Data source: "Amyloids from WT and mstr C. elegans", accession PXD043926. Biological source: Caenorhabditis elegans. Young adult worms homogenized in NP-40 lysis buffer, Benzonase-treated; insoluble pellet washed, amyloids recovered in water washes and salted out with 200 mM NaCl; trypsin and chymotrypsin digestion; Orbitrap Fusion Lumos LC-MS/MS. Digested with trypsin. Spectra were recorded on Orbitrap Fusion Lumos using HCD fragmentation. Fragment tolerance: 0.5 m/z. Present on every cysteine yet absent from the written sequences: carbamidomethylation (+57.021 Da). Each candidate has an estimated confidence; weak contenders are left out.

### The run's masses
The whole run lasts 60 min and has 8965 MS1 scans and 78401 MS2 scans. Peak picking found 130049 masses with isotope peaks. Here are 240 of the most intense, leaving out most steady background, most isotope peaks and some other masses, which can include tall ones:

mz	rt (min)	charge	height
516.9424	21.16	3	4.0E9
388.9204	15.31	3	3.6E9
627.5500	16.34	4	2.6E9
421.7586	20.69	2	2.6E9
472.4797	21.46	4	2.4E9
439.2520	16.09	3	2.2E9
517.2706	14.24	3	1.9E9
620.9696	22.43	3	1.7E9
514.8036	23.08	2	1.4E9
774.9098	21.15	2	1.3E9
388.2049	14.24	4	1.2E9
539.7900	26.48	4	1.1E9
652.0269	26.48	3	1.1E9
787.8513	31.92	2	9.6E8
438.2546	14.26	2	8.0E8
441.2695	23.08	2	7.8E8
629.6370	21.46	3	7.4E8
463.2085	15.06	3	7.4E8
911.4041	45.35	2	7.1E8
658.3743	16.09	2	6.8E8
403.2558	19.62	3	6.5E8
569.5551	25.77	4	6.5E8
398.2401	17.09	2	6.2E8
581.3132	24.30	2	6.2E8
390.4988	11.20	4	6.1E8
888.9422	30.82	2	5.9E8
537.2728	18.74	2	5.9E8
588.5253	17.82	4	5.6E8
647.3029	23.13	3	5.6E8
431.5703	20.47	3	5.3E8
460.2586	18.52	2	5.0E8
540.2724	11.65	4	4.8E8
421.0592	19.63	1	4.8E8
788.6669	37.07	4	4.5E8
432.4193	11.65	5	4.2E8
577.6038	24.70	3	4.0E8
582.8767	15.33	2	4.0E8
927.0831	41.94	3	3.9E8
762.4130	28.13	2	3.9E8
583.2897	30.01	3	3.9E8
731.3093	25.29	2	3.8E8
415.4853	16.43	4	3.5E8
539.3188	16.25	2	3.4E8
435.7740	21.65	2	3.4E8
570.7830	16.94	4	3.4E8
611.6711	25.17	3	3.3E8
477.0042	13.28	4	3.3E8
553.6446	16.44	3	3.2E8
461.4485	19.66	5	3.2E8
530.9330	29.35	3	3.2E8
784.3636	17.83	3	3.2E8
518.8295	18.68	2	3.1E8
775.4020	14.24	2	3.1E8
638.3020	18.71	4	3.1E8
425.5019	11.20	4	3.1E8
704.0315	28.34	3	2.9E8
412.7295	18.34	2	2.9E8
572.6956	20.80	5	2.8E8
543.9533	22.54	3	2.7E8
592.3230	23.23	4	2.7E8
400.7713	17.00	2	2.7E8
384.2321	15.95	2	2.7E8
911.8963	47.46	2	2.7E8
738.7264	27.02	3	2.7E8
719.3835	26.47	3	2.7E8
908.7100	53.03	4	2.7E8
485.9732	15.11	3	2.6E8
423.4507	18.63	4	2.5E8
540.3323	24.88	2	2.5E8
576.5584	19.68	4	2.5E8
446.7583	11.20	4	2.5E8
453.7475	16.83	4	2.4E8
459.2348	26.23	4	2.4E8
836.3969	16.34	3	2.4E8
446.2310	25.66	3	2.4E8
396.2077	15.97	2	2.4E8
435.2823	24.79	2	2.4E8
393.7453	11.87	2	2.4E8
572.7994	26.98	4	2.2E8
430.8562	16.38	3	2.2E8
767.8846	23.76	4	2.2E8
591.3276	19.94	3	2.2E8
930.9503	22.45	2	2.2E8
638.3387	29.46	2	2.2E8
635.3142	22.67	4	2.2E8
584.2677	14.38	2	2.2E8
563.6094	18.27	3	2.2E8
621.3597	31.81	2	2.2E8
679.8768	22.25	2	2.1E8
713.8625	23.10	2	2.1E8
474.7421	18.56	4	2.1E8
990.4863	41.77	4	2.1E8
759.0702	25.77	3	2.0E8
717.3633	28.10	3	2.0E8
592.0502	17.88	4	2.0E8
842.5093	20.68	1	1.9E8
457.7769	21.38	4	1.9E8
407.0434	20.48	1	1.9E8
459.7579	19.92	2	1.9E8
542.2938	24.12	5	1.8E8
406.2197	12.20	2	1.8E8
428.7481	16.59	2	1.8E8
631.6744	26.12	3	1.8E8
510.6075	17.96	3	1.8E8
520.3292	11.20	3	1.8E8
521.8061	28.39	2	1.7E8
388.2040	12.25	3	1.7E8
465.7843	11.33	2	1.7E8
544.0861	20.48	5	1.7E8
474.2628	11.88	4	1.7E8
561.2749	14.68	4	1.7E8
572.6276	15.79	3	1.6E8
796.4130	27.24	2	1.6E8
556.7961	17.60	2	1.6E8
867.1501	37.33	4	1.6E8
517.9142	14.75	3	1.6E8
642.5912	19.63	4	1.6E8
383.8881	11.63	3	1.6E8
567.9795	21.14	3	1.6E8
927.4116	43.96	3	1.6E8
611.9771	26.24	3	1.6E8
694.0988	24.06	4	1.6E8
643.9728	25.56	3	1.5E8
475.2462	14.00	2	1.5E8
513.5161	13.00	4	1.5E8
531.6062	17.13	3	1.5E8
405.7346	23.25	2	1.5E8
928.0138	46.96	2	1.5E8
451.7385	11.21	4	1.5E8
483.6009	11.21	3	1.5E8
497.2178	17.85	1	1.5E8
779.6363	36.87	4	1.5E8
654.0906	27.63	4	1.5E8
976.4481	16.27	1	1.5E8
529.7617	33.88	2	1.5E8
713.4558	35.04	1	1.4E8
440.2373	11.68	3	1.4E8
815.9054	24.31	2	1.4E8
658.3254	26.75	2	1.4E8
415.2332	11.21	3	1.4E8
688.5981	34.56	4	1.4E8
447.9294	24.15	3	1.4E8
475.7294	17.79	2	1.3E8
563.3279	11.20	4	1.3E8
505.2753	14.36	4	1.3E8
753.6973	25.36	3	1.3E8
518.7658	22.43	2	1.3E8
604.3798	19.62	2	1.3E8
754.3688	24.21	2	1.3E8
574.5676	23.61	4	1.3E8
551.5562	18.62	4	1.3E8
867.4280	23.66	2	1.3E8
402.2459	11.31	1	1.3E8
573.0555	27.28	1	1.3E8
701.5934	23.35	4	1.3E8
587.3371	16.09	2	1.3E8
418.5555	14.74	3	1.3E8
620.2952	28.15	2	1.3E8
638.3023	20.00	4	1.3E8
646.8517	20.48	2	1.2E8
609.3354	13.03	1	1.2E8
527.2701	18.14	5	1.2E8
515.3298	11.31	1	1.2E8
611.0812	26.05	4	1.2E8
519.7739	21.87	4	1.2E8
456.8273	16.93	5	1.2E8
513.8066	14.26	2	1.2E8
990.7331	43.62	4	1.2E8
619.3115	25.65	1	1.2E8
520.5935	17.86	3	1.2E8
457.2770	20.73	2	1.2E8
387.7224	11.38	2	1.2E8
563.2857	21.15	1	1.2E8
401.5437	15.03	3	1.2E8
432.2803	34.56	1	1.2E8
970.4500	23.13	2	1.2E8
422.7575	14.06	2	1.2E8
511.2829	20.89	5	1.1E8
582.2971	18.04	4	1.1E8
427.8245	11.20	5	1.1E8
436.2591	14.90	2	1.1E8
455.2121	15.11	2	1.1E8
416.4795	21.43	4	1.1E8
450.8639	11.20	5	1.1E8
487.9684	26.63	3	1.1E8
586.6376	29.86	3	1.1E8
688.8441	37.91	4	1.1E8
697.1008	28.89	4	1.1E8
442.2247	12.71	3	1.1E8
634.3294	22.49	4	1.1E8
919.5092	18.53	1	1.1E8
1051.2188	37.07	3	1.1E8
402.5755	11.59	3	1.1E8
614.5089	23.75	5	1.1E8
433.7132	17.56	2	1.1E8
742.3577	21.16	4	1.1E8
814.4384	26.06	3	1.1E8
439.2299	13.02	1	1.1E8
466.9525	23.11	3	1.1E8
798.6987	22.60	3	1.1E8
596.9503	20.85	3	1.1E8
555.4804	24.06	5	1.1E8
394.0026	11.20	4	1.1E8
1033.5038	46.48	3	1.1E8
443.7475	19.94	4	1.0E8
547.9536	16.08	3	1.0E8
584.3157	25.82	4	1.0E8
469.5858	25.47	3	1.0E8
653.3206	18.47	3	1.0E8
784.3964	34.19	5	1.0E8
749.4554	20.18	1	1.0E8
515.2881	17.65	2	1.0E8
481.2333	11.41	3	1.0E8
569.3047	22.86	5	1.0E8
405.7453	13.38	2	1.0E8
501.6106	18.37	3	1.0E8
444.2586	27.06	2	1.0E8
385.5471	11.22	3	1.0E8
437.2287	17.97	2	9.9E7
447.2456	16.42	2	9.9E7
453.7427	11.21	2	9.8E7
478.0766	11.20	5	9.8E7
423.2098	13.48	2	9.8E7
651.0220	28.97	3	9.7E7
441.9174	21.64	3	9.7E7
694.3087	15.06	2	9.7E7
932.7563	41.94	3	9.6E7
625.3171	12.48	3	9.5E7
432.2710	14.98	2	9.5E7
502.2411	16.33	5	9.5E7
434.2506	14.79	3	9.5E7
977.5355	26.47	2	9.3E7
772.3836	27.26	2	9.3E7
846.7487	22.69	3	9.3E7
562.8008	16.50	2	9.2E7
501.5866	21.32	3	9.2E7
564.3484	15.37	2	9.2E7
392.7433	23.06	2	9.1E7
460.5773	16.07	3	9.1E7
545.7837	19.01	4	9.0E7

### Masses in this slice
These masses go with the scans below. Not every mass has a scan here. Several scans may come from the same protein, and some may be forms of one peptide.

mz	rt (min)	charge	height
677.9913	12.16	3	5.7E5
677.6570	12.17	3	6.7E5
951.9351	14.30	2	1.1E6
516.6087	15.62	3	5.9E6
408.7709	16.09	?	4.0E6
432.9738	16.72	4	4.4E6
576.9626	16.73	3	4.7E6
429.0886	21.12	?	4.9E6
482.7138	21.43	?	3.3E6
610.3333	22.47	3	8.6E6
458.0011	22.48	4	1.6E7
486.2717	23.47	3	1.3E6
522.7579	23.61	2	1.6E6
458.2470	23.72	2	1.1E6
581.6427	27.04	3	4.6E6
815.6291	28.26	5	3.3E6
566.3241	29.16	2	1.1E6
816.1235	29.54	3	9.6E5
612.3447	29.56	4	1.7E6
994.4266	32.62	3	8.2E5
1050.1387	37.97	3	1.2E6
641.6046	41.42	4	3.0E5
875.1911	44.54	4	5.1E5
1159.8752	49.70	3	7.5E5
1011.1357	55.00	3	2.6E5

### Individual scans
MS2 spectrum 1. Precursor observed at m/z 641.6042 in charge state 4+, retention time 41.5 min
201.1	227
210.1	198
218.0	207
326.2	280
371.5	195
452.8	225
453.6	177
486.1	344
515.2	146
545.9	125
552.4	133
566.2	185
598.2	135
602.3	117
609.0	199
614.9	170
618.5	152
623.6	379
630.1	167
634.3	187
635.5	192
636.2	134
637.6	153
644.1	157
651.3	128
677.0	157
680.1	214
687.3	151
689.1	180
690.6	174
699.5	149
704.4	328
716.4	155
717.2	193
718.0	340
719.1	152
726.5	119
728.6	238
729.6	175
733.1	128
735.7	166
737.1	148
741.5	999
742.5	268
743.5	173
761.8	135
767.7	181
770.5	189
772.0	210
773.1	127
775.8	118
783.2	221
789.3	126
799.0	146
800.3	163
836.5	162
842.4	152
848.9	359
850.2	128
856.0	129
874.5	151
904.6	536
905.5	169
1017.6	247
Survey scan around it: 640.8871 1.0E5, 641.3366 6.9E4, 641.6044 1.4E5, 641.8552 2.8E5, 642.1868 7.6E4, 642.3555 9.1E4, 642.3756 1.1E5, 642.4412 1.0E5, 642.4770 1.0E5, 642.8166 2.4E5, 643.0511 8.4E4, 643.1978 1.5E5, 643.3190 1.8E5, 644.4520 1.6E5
Best candidate: GCQLSLKFSSPIDIIYPELVKR (prob. 99%)
Marked peaks:
mz,ion
218.0,b2
486.1,y12 3+
515.2,y4 or y13 3+
623.6,y10 2+
680.1,y11 2+
728.6,y12 2+
741.5,y6
742.5,y6 iso1
772.0,y13 2+
904.6,y7
905.5,y7 iso1
1017.6,y8

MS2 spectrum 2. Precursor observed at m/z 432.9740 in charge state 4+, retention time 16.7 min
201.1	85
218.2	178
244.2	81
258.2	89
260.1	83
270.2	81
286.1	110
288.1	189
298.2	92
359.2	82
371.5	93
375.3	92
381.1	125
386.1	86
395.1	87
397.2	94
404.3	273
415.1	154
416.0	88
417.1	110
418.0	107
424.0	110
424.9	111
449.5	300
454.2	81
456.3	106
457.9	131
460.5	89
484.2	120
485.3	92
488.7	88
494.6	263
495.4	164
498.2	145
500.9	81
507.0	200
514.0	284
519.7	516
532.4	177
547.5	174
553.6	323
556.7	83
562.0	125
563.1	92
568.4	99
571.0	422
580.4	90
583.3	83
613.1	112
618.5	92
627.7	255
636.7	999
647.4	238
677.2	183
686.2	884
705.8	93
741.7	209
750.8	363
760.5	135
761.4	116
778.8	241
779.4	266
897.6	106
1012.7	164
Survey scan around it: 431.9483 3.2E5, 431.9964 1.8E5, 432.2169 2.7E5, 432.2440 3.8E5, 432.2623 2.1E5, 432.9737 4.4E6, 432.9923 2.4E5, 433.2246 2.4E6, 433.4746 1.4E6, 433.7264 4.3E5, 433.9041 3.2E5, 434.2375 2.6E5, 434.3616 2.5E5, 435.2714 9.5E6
Best candidate: ATGEVMKDHLDKWAK (prob. 99%)
Marked peaks:
mz,ion
218.2,y2
359.2,b4 or b7 2+
404.3,y3
449.5,y7 2+
507.0,y8 2+
519.7,y13 3+
532.4,y4
553.6,y14 3+
571.0,y9 2+
636.7,y10 2+
647.4,y5
686.2,y11 2+
750.8,y12 2+
760.5,y6
897.6,y7

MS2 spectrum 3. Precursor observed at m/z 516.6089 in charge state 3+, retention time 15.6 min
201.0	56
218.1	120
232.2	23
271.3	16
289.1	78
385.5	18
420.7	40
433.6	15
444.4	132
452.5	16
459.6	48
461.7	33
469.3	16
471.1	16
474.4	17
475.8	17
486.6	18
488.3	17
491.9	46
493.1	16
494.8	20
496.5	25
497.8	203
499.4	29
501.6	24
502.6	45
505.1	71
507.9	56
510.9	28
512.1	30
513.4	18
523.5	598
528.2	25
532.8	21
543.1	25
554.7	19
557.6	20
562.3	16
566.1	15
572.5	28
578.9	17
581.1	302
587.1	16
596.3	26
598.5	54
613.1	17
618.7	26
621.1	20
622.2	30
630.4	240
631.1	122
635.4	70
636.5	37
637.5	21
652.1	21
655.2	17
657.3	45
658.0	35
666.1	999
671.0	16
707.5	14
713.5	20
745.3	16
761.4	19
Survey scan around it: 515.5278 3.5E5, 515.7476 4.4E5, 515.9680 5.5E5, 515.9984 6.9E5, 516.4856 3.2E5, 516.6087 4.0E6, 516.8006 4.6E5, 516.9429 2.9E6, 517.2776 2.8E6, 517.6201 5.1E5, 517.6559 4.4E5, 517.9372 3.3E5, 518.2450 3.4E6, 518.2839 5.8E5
Best candidate: GCAVDKRYPNVIR (prob. 99%)
Marked peaks:
mz,ion
218.1,b2
289.1,b3
444.4,y11 3+
497.8,y12 3+
523.5,y8 2+
581.1,y9 2+
598.5,y5
630.4,y10 2+
666.1,y11 2+

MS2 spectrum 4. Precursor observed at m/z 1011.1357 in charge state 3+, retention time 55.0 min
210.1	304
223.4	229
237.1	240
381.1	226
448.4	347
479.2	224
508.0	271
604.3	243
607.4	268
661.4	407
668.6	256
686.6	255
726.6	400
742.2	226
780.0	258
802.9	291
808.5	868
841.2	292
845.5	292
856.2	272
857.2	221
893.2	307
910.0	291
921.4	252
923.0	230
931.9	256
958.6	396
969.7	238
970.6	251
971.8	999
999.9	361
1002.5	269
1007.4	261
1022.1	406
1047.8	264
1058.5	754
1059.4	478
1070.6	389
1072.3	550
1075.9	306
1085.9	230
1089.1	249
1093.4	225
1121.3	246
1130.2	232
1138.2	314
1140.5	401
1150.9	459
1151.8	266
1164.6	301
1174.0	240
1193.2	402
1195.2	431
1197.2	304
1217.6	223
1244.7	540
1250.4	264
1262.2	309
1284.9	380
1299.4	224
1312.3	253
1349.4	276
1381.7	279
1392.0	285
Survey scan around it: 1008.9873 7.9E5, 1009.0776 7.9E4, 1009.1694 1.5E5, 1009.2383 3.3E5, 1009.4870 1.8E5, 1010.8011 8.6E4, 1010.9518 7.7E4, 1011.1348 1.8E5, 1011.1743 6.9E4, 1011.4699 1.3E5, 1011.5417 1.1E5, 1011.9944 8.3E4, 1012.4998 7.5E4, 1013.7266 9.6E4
Best candidate: VHILDDVEWDNDSTFWSYFGGVSSVR with an M+1 precursor (prob. 99%)
Marked peaks:
mz,ion
237.1,b2
448.4,y4
604.3,y6
661.4,y7
726.6,b12 2+
808.5,y8
921.4,b8
971.8,y9
1058.5,y10
1059.4,y10 iso1
1244.7,y11
1284.9,y22 2+
1392.0,y12

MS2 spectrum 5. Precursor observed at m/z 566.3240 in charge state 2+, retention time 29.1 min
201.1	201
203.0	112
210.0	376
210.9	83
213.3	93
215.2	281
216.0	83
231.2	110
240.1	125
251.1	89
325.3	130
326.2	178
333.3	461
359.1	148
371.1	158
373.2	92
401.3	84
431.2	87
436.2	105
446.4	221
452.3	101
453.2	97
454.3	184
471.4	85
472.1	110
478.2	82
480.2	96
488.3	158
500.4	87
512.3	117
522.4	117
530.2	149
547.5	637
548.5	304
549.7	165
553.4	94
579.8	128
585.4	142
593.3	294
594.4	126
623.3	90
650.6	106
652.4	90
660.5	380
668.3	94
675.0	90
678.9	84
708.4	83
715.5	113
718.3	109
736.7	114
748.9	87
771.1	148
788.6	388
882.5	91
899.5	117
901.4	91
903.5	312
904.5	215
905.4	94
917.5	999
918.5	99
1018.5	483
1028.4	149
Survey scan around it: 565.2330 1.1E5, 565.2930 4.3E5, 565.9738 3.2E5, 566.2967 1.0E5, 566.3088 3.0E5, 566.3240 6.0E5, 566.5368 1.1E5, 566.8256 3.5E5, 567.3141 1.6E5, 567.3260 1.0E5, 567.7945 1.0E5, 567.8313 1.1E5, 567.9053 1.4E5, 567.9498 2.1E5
Best candidate: LTEQITLWK (prob. 99%)
Marked peaks:
mz,ion
215.2,b2
326.2,b3-H2O
333.3,y2
446.4,y3
454.3,b4-H2O
547.5,y4
548.5,y4 iso1
585.4,b5
660.5,y5
788.6,y6
917.5,y7
918.5,y7 iso1
1018.5,y8

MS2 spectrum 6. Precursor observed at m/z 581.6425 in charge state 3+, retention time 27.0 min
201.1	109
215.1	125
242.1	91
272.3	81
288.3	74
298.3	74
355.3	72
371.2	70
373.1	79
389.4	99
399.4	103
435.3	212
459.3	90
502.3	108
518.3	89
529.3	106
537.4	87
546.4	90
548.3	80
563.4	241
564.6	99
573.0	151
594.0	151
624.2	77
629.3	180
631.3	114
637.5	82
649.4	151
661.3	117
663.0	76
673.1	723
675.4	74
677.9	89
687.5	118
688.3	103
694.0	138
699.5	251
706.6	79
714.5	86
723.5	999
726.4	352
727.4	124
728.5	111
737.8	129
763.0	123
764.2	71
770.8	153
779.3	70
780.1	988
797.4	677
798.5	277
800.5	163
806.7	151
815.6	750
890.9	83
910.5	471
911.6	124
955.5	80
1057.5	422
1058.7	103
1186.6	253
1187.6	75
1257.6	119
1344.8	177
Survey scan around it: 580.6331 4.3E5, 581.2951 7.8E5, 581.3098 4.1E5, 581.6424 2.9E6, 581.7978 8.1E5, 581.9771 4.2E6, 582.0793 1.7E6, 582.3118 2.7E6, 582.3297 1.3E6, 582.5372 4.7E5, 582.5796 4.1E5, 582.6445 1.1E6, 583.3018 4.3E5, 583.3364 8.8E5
Best candidate: IALTSAEFLAYQCKK (prob. 99%)
Marked peaks:
mz,ion
298.3,b3
371.2,a4
399.4,y6 2+ or b4
435.3,y3
529.3,y8 2+
563.4,y4
594.0,y9 2+
629.3,y10 2+
673.1,y11 2+
714.5,y12-H2O 2+
723.5,y12 2+
726.4,y5
727.4,y5 iso1
780.1,y13 2+
797.4,y6
798.5,y6 iso1
815.6,y14 2+
910.5,y7
911.6,y7 iso1
1057.5,y8
1186.6,y9
1187.6,y9 iso1
1257.6,y10
1344.8,y11

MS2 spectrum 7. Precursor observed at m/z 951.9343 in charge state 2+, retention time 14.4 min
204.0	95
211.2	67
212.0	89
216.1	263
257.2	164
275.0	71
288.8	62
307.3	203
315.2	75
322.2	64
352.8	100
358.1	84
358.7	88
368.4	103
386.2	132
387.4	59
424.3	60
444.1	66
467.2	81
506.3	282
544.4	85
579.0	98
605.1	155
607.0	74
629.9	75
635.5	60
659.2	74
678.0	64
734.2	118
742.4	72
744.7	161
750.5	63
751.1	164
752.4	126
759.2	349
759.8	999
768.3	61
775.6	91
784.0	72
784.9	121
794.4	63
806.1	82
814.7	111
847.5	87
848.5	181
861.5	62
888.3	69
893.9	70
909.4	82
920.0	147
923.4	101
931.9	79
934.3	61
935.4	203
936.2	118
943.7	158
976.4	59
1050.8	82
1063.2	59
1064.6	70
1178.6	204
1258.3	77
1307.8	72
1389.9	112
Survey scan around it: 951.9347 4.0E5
Best candidate: VASQPNENSQNEVAQCK (prob. 99%)
Marked peaks:
mz,ion
307.3,y2
358.1,a4
368.4,b4-H2O
386.2,b4
506.3,y4
605.1,y5
734.2,y6
750.5,y13-H2O 2+
759.8,y13 2+
848.5,y7
909.4,b9-H2O
976.4,y8

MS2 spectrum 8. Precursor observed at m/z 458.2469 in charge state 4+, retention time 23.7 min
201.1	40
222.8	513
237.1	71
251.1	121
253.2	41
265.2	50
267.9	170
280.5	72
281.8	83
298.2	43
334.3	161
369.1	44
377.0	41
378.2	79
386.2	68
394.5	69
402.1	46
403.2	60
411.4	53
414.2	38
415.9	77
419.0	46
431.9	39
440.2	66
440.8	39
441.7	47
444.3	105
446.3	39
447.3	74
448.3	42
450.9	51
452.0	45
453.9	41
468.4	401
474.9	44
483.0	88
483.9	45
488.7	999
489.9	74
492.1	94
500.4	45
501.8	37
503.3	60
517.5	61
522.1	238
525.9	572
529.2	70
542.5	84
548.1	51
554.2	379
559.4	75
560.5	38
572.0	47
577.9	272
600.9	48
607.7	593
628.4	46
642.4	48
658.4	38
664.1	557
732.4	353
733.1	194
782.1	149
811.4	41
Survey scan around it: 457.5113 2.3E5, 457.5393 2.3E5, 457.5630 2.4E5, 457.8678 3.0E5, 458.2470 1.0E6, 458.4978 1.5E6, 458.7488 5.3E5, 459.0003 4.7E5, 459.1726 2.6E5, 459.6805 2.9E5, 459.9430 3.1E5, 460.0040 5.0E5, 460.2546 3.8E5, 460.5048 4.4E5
Best candidate: VAPVHLYN(+0.98)NYVDIRR (prob. 85%); VAPVHLYNN(+0.98)YVDIRR (prob. 15%)
Marked peaks under the best match:
mz,ion
222.8,y3 2+
444.3,y3
468.4,y7 2+
488.7,y11 3+
525.9,y8 2+
542.5,y4-NH3
554.2,y13 3+
559.4,y4
577.9,y14 3+ or b10-H2O 2+
607.7,y9 2+
658.4,y5
664.1,y10 2+
732.4,y11 2+
782.1,y12 2+

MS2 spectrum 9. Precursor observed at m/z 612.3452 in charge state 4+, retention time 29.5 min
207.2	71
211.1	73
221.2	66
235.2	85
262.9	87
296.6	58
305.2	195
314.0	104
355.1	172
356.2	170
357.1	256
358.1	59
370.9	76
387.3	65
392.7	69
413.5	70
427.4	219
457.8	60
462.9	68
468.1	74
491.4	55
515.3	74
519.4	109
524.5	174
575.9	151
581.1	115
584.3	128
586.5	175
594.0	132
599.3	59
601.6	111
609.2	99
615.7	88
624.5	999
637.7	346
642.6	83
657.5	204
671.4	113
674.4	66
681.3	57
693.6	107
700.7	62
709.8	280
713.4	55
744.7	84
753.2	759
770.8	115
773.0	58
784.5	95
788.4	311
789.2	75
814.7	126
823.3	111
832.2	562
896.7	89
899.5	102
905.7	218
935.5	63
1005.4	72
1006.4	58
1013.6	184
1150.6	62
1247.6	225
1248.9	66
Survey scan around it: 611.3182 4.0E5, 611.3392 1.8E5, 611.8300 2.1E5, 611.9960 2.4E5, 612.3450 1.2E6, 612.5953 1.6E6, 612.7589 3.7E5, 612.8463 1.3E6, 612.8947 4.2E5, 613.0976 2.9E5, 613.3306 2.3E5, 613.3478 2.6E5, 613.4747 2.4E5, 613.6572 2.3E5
Best candidate: GQKIPIFSASGLPHNEIAAQIVR (prob. 99%)
Marked peaks:
mz,ion
262.9,b5 2+
387.3,y3
427.4,b4
524.5,b5
575.9,y10 2+
586.5,y5
624.5,y11 2+
637.7,b6
657.5,y6
674.4,y19 3+
681.3,y12 2+
709.8,y13 2+
753.2,y14 2+
770.8,y7
784.5,b7
788.4,y15 2+
823.3,y16-H2O 2+
832.2,y16 2+
896.7,y17-H2O 2+
899.5,y8
905.7,y17 2+
1013.6,y9
1150.6,y10
1247.6,y11

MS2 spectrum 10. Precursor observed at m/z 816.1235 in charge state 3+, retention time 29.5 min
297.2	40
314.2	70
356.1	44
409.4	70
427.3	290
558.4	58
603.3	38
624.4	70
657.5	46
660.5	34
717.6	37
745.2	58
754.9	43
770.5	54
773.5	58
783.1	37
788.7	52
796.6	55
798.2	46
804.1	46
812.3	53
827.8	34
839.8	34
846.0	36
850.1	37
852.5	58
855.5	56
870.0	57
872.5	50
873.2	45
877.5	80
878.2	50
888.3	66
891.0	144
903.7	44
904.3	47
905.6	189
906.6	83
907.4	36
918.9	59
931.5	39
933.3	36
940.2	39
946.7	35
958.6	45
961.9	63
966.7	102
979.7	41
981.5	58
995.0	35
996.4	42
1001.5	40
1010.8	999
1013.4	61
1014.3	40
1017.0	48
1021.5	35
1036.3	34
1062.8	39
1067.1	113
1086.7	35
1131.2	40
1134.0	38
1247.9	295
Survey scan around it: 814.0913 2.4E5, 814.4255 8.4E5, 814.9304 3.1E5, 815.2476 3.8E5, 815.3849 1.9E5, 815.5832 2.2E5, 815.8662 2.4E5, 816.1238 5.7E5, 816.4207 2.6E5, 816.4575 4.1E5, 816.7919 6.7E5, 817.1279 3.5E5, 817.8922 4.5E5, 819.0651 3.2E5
The same neutral mass as scan 9, in a different charge state and at about the same time. The peaks in common include that scan's b4, y6, y7, y11 2+ and y17 2+.
Best candidate: GQKIPIFSASGLPHNEIAAQIVR (prob. 99%)
Marked peaks:
mz,ion
297.2,b3-NH3
314.2,b3
427.3,b4
624.4,y11 2+
657.5,y6
717.6,b14 2+
770.5,y7
905.6,y17 2+
966.7,b19 2+
1010.8,y19 2+
1067.1,y20 2+
1086.7,b11
1131.2,y21 2+

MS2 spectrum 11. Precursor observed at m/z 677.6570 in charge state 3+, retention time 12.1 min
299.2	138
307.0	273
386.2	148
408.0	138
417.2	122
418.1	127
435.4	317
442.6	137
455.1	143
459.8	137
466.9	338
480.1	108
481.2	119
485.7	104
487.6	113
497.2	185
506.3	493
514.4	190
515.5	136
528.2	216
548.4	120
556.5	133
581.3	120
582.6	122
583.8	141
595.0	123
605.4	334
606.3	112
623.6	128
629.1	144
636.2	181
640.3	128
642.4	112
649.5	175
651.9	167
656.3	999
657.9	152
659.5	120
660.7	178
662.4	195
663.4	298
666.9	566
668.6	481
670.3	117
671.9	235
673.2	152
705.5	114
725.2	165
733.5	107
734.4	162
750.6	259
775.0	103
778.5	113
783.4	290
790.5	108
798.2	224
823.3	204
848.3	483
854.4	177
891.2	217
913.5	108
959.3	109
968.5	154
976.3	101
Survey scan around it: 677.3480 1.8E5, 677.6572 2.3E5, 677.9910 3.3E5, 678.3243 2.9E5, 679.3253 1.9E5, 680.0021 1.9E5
Against scan 7, the neutral mass is about 128.10 Da heavier. Recurring here: that scan's y2, y4, y5, y6, y7 and y8. Shifted by that mass: that scan's b4 to 514.4 (b5 here).
Best candidate: KVASQPNENSQNEVAQCK (prob. 99%)
Marked peaks:
mz,ion
299.2,b3
307.0,y2
386.2,b4
417.2,y3-H2O
435.4,y3
506.3,y4
514.4,b5
605.4,y5
606.3,y5 iso1
649.5,b12 2+
671.9,parent-H2O 3+
734.4,y6
848.3,y7
854.4,b8
968.5,b9
976.3,y8

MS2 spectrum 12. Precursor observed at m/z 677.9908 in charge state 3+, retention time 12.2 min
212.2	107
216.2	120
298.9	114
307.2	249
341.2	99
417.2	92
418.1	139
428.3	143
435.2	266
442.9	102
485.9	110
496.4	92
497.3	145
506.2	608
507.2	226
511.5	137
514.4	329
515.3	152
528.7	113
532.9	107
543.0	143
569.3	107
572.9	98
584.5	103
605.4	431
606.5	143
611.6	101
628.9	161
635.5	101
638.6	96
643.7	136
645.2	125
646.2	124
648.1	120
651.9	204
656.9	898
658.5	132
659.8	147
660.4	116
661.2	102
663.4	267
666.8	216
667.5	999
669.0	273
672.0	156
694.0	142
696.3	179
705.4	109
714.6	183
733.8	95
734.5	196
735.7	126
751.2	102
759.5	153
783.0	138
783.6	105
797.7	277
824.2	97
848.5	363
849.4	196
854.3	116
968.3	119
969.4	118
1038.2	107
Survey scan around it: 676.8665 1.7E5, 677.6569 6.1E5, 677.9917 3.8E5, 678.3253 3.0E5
Best candidate: KVASQPNENSQNEVAQCK with an M+1 precursor (prob. 95%)
Marked peaks:
mz,ion
307.2,y2
435.2,y3
496.4,b5-H2O
497.3,b5-NH3
506.2,y4
507.2,y4 iso1
514.4,b5
515.3,b5 iso1
605.4,y5
606.5,y5 iso1
672.0,parent-H2O 3+
734.5,y6
759.5,y13 2+
848.5,y7
849.4,y7 iso1

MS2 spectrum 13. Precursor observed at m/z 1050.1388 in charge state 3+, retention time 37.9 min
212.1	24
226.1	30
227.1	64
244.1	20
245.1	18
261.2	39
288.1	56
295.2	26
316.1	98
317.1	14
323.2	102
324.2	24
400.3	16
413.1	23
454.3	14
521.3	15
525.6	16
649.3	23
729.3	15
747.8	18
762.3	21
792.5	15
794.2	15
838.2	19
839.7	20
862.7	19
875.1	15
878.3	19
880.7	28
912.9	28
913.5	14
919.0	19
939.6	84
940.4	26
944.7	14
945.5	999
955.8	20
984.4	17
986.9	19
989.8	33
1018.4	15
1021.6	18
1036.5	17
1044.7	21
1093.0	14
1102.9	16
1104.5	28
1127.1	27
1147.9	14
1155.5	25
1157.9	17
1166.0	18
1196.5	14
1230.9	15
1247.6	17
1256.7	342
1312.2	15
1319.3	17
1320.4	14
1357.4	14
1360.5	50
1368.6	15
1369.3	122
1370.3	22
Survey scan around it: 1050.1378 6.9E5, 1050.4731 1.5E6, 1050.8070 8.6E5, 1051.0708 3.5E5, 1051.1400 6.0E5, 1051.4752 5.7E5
Best candidate: (+42.01)-SDAPPQPENEQECMCTQDKVLQFLNK (prob. 90%)
Marked peaks:
mz,ion
227.1,b2-H2O
288.1,a3
316.1,b3
413.1,b4
649.3,y5
762.3,y6
880.7,y21 3+
912.9,y22 3+
939.6,y23-NH3 3+ or y23-H2O 3+
945.5,y23 3+
989.8,y8
1104.5,y9

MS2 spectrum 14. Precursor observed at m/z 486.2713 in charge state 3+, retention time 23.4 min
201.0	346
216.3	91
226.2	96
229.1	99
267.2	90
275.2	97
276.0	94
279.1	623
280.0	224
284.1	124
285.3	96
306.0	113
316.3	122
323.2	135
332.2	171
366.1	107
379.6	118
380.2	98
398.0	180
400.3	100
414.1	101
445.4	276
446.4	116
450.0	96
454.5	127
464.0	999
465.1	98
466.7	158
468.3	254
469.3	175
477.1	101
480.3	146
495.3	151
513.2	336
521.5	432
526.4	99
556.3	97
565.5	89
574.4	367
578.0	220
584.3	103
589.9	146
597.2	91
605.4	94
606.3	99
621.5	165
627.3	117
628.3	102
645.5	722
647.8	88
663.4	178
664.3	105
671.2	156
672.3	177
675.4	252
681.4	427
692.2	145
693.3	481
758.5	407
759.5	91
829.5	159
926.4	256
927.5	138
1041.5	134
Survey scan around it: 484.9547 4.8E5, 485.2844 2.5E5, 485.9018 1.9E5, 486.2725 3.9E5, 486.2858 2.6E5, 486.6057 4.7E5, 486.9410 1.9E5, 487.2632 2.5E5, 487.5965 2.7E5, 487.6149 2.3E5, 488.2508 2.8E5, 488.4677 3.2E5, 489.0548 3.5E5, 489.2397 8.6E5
Best candidate: GGTSLDPALAEIGKK (prob. 99%)
Marked peaks:
mz,ion
216.3,b3
275.2,y2
332.2,y3
445.4,y4
464.0,y9 2+
513.2,b6-H2O
521.5,y10 2+
556.3,y5-H2O
574.4,y5
578.0,y11 2+
621.5,y12 2+
645.5,y6
681.4,b8-H2O
758.5,y7
759.5,y7 iso1
829.5,y8
926.4,y9
927.5,y9 iso1
1041.5,y10

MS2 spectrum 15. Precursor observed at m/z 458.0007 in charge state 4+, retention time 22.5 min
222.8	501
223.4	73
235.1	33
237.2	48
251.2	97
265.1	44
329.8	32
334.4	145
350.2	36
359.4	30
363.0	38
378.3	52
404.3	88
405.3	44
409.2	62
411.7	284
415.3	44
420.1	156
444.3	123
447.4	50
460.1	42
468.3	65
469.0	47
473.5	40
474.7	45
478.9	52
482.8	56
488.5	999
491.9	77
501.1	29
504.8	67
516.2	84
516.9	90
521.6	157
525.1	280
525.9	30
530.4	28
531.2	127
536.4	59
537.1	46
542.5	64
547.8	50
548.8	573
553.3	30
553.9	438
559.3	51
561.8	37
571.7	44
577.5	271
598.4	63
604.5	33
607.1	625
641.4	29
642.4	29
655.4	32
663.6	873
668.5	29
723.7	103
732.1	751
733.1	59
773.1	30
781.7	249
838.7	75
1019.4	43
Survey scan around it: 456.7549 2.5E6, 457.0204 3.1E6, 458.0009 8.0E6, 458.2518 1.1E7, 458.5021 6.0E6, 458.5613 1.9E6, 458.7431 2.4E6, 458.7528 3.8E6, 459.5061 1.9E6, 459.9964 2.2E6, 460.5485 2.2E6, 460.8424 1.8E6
Relative to scan 8, the neutral mass is about 0.98 Da lighter. Recurring here: scan 8's y3 2+, y4, y7 2+, y10 2+, y11 2+, y11 3+, y12 2+ and y13 3+.
Best candidate: VAPVHLYNNYVDIRR (prob. 99%)
Marked peaks:
mz,ion
222.8,y3 2+
411.7,y6 2+
444.3,y3
468.3,y7 2+
488.5,y11 3+
504.8,b9 2+
516.2,y8-H2O 2+
521.6,y12 3+
525.1,y8 2+
553.9,y13 3+
559.3,y4
577.5,y14 3+ or b10-H2O 2+
607.1,y9 2+
641.4,y5-NH3
663.6,y10 2+
732.1,y11 2+
781.7,y12 2+

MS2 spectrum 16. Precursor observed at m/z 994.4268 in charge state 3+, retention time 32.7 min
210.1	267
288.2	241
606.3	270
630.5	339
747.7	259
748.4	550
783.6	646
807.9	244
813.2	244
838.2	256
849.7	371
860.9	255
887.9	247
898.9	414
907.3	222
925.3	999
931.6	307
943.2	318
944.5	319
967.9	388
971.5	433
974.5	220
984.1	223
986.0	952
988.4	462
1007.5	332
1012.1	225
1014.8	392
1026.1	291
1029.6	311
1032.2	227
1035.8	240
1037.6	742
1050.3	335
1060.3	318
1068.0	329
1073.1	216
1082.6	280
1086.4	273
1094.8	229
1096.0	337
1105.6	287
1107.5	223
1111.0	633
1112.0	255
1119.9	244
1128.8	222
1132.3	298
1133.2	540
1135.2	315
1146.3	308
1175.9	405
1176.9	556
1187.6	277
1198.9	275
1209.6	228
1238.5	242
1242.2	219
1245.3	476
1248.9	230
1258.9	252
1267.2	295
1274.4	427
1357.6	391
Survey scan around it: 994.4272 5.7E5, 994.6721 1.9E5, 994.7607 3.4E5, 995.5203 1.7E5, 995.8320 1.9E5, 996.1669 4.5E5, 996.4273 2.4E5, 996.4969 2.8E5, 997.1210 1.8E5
Best candidate: MGVFGHMSGEVPWAHCDEYCLEGVGR with an M+1 precursor (prob. 99%)
Marked peaks:
mz,ion
288.2,b3
630.5,y6
783.6,y13 2+
849.7,y22 3+
925.3,y15 2+
931.6,y24 3+
974.5,y16 2+
988.4,parent-H2O 3+
1014.8,b18 2+
1082.6,y9
1096.0,b19 2+
1111.0,y19 2+
1132.3,b11
1175.9,b20 2+
1176.9,y20 2+
1245.3,y21 2+
1357.6,y11

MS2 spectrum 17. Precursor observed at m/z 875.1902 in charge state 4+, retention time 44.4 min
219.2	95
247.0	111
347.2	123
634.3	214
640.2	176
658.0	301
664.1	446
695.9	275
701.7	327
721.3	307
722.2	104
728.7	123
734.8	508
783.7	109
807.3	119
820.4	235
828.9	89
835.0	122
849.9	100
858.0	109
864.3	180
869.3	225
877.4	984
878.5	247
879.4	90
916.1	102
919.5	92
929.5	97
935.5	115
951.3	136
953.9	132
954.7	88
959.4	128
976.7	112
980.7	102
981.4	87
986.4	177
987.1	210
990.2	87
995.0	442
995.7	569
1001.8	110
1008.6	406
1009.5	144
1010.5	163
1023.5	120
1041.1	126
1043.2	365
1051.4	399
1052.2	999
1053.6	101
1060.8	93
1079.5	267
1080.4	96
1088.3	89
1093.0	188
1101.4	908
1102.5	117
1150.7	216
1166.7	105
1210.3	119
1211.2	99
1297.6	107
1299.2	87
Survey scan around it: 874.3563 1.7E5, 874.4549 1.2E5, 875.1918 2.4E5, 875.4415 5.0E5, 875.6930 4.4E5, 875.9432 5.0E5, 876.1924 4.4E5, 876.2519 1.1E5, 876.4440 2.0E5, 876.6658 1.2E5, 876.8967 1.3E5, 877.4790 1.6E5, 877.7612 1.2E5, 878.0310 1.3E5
Best candidate: QGGLVQLPDRPHEQTNFAIVFAAMGVNMETAR (prob. 90%)
Marked peaks:
mz,ion
347.2,y3
664.1,b18 3+
701.7,b19 3+
721.3,y6
722.2,y6 iso1
734.8,b20 3+
783.7,b21 3+
820.4,y7
828.9,b15 2+
864.3,y16 2+ or y23 3+
877.4,y8
878.5,y8 iso1
959.4,b17 2+
995.0,b18 2+
1008.6,y9
1009.5,y9 iso1
1051.4,b19 2+ or b29 3+
1079.5,y10
1080.4,y10 iso1
1101.4,b20 2+
1150.7,y11
1210.3,b22 2+
1297.6,y12

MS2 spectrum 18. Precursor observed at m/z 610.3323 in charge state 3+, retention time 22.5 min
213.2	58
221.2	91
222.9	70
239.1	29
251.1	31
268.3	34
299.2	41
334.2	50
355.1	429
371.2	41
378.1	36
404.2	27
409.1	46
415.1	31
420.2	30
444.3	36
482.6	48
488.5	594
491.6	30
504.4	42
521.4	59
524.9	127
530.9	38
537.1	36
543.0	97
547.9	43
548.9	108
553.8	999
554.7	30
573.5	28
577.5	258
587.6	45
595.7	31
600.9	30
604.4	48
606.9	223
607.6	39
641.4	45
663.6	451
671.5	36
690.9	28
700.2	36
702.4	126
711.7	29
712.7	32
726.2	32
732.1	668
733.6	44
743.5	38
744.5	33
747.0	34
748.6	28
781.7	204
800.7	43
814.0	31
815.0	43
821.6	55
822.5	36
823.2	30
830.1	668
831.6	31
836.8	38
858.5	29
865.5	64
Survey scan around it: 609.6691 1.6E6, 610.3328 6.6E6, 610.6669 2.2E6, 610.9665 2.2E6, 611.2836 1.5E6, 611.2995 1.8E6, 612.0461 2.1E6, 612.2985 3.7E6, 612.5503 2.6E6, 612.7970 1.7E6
The same neutral mass as scan 15, at another charge and at about the same time. The peaks in common include scan 15's y3, y9 2+, y10 2+, y11 2+, y11 3+, y12 2+ and y13 3+.
Best candidate: VAPVHLYNNYVDIRR (prob. 99%)
Marked peaks:
mz,ion
268.3,b3
444.3,y3
488.5,y11 3+
553.8,y13 3+
577.5,b10-H2O 2+ or y14 3+
606.9,y9 2+
663.6,y10 2+
732.1,y11 2+
781.7,y12 2+
830.1,y13 2+

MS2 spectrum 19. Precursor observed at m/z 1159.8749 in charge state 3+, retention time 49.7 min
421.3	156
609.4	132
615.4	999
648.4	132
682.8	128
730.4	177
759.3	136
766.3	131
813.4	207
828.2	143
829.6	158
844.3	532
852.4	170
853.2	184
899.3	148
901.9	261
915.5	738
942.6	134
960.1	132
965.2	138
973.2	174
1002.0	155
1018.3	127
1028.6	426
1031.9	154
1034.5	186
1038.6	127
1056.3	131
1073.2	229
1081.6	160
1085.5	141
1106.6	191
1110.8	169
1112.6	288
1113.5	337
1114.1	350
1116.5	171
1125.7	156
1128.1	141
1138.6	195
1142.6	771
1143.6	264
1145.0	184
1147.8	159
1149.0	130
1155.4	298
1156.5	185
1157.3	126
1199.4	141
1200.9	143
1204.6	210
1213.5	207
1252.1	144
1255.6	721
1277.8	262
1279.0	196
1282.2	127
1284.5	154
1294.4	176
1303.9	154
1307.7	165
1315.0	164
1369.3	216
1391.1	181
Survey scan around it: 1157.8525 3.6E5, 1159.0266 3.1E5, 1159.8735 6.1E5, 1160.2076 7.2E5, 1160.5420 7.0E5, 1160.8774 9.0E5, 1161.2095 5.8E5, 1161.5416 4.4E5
Best candidate: FFKQDFEENGSMENVCLFLNLANDPTIER (prob. 90%)
Marked peaks:
mz,ion
615.4,y5
730.4,y6
813.4,b6
844.3,y7
852.4,b14 2+
901.9,b15 2+
915.5,y8
942.6,b7
1028.6,y9
1038.6,b17 2+
1142.6,y10
1143.6,y10 iso1
1255.6,y11
1282.2,b21 2+

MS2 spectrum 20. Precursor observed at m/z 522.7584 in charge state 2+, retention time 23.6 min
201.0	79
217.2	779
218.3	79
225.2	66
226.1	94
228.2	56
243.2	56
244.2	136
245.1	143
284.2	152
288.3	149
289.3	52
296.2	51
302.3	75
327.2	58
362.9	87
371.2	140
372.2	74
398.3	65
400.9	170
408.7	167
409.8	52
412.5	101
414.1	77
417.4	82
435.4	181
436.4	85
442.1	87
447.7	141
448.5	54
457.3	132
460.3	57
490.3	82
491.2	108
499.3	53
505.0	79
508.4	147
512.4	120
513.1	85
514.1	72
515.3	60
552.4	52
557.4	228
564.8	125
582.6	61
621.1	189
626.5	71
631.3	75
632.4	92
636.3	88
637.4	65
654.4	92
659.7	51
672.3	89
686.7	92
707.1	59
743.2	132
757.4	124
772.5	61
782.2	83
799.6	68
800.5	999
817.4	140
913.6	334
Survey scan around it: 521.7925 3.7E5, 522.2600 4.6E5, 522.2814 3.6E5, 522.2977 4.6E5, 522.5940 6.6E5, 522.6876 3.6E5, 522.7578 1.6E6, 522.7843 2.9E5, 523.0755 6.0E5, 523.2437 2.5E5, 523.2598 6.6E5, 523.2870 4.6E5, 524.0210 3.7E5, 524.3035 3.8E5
Best candidate: MLGWWSHK (prob. 99%)
Marked peaks:
mz,ion
217.2,a2
245.1,b2
284.2,y2 or b3-H2O
302.3,b3
371.2,y3
400.9,y6 2+
457.3,y7 2+
460.3,a4
557.4,y4
800.5,y6
913.6,y7

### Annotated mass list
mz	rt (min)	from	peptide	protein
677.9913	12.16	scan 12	KVASQPNENSQNEVAQCK with an M+1 precursor	C08F11.12 (or a close relative)
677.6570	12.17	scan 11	KVASQPNENSQNEVAQCK	C08F11.12 (or a close relative)
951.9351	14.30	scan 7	VASQPNENSQNEVAQCK	C08F11.12 (or a close relative)
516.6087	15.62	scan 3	GCAVDKRYPNVIR	kynu-1
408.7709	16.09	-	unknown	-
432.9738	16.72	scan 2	ATGEVMKDHLDKWAK	kynu-1
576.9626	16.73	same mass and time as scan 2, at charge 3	ATGEVMKDHLDKWAK	kynu-1
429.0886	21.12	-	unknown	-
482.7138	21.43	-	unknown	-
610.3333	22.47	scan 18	VAPVHLYNNYVDIRR	kynu-1
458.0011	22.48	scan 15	VAPVHLYNNYVDIRR	kynu-1
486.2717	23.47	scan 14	GGTSLDPALAEIGKK	gsnl-1
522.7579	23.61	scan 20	MLGWWSHK	kynu-1
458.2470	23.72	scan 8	VAPVHLYN(+0.98)NYVDIRR (site uncertain)	kynu-1
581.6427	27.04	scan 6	IALTSAEFLAYQCKK	vha-12
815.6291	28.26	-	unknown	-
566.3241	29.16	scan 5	LTEQITLWK	gsnl-1
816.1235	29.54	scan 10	GQKIPIFSASGLPHNEIAAQIVR	vha-12
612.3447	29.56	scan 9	GQKIPIFSASGLPHNEIAAQIVR	vha-12
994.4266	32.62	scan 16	MGVFGHMSGEVPWAHCDEYCLEGVGR with an M+1 precursor	kynu-1
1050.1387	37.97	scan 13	(+42.01)-SDAPPQPENEQECMCTQDKVLQFLNK	kynu-1
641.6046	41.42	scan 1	GCQLSLKFSSPIDIIYPELVKR	kynu-1
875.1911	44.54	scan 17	QGGLVQLPDRPHEQTNFAIVFAAMGVNMETAR	vha-12
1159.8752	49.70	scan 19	FFKQDFEENGSMENVCLFLNLANDPTIER	vha-12
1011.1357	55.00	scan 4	VHILDDVEWDNDSTFWSYFGGVSSVR with an M+1 precursor	gsnl-1

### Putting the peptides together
- Scans 1, 2, 3, 8, 13, 15, 16, 18 and 20: 7 peptides of Kynureninase (kynu-1, Q18026). These scans cover residues 2-27, 95-135, 315-322 and 414-463 of its 478 residues.
- Scans 4, 5 and 14: 3 peptides of Gelsolin-like protein 1 (gsnl-1, Q21253). These scans cover residues 2-16, 206-231 and 247-255 of its 475 residues.
- Scans 6, 9, 10, 17 and 19: 4 peptides of V-type proton ATPase subunit B 1 (vha-12, Q19626). These scans cover residues 168-251 and 257-271 of its 491 residues.
- Scans 7, 11 and 12: 2 peptides of UPF0375 protein C08F11.12 (C08F11.12, Q9U3R0). These scans cover residues 71-88 of its 117 residues. Each could also come from a close relative.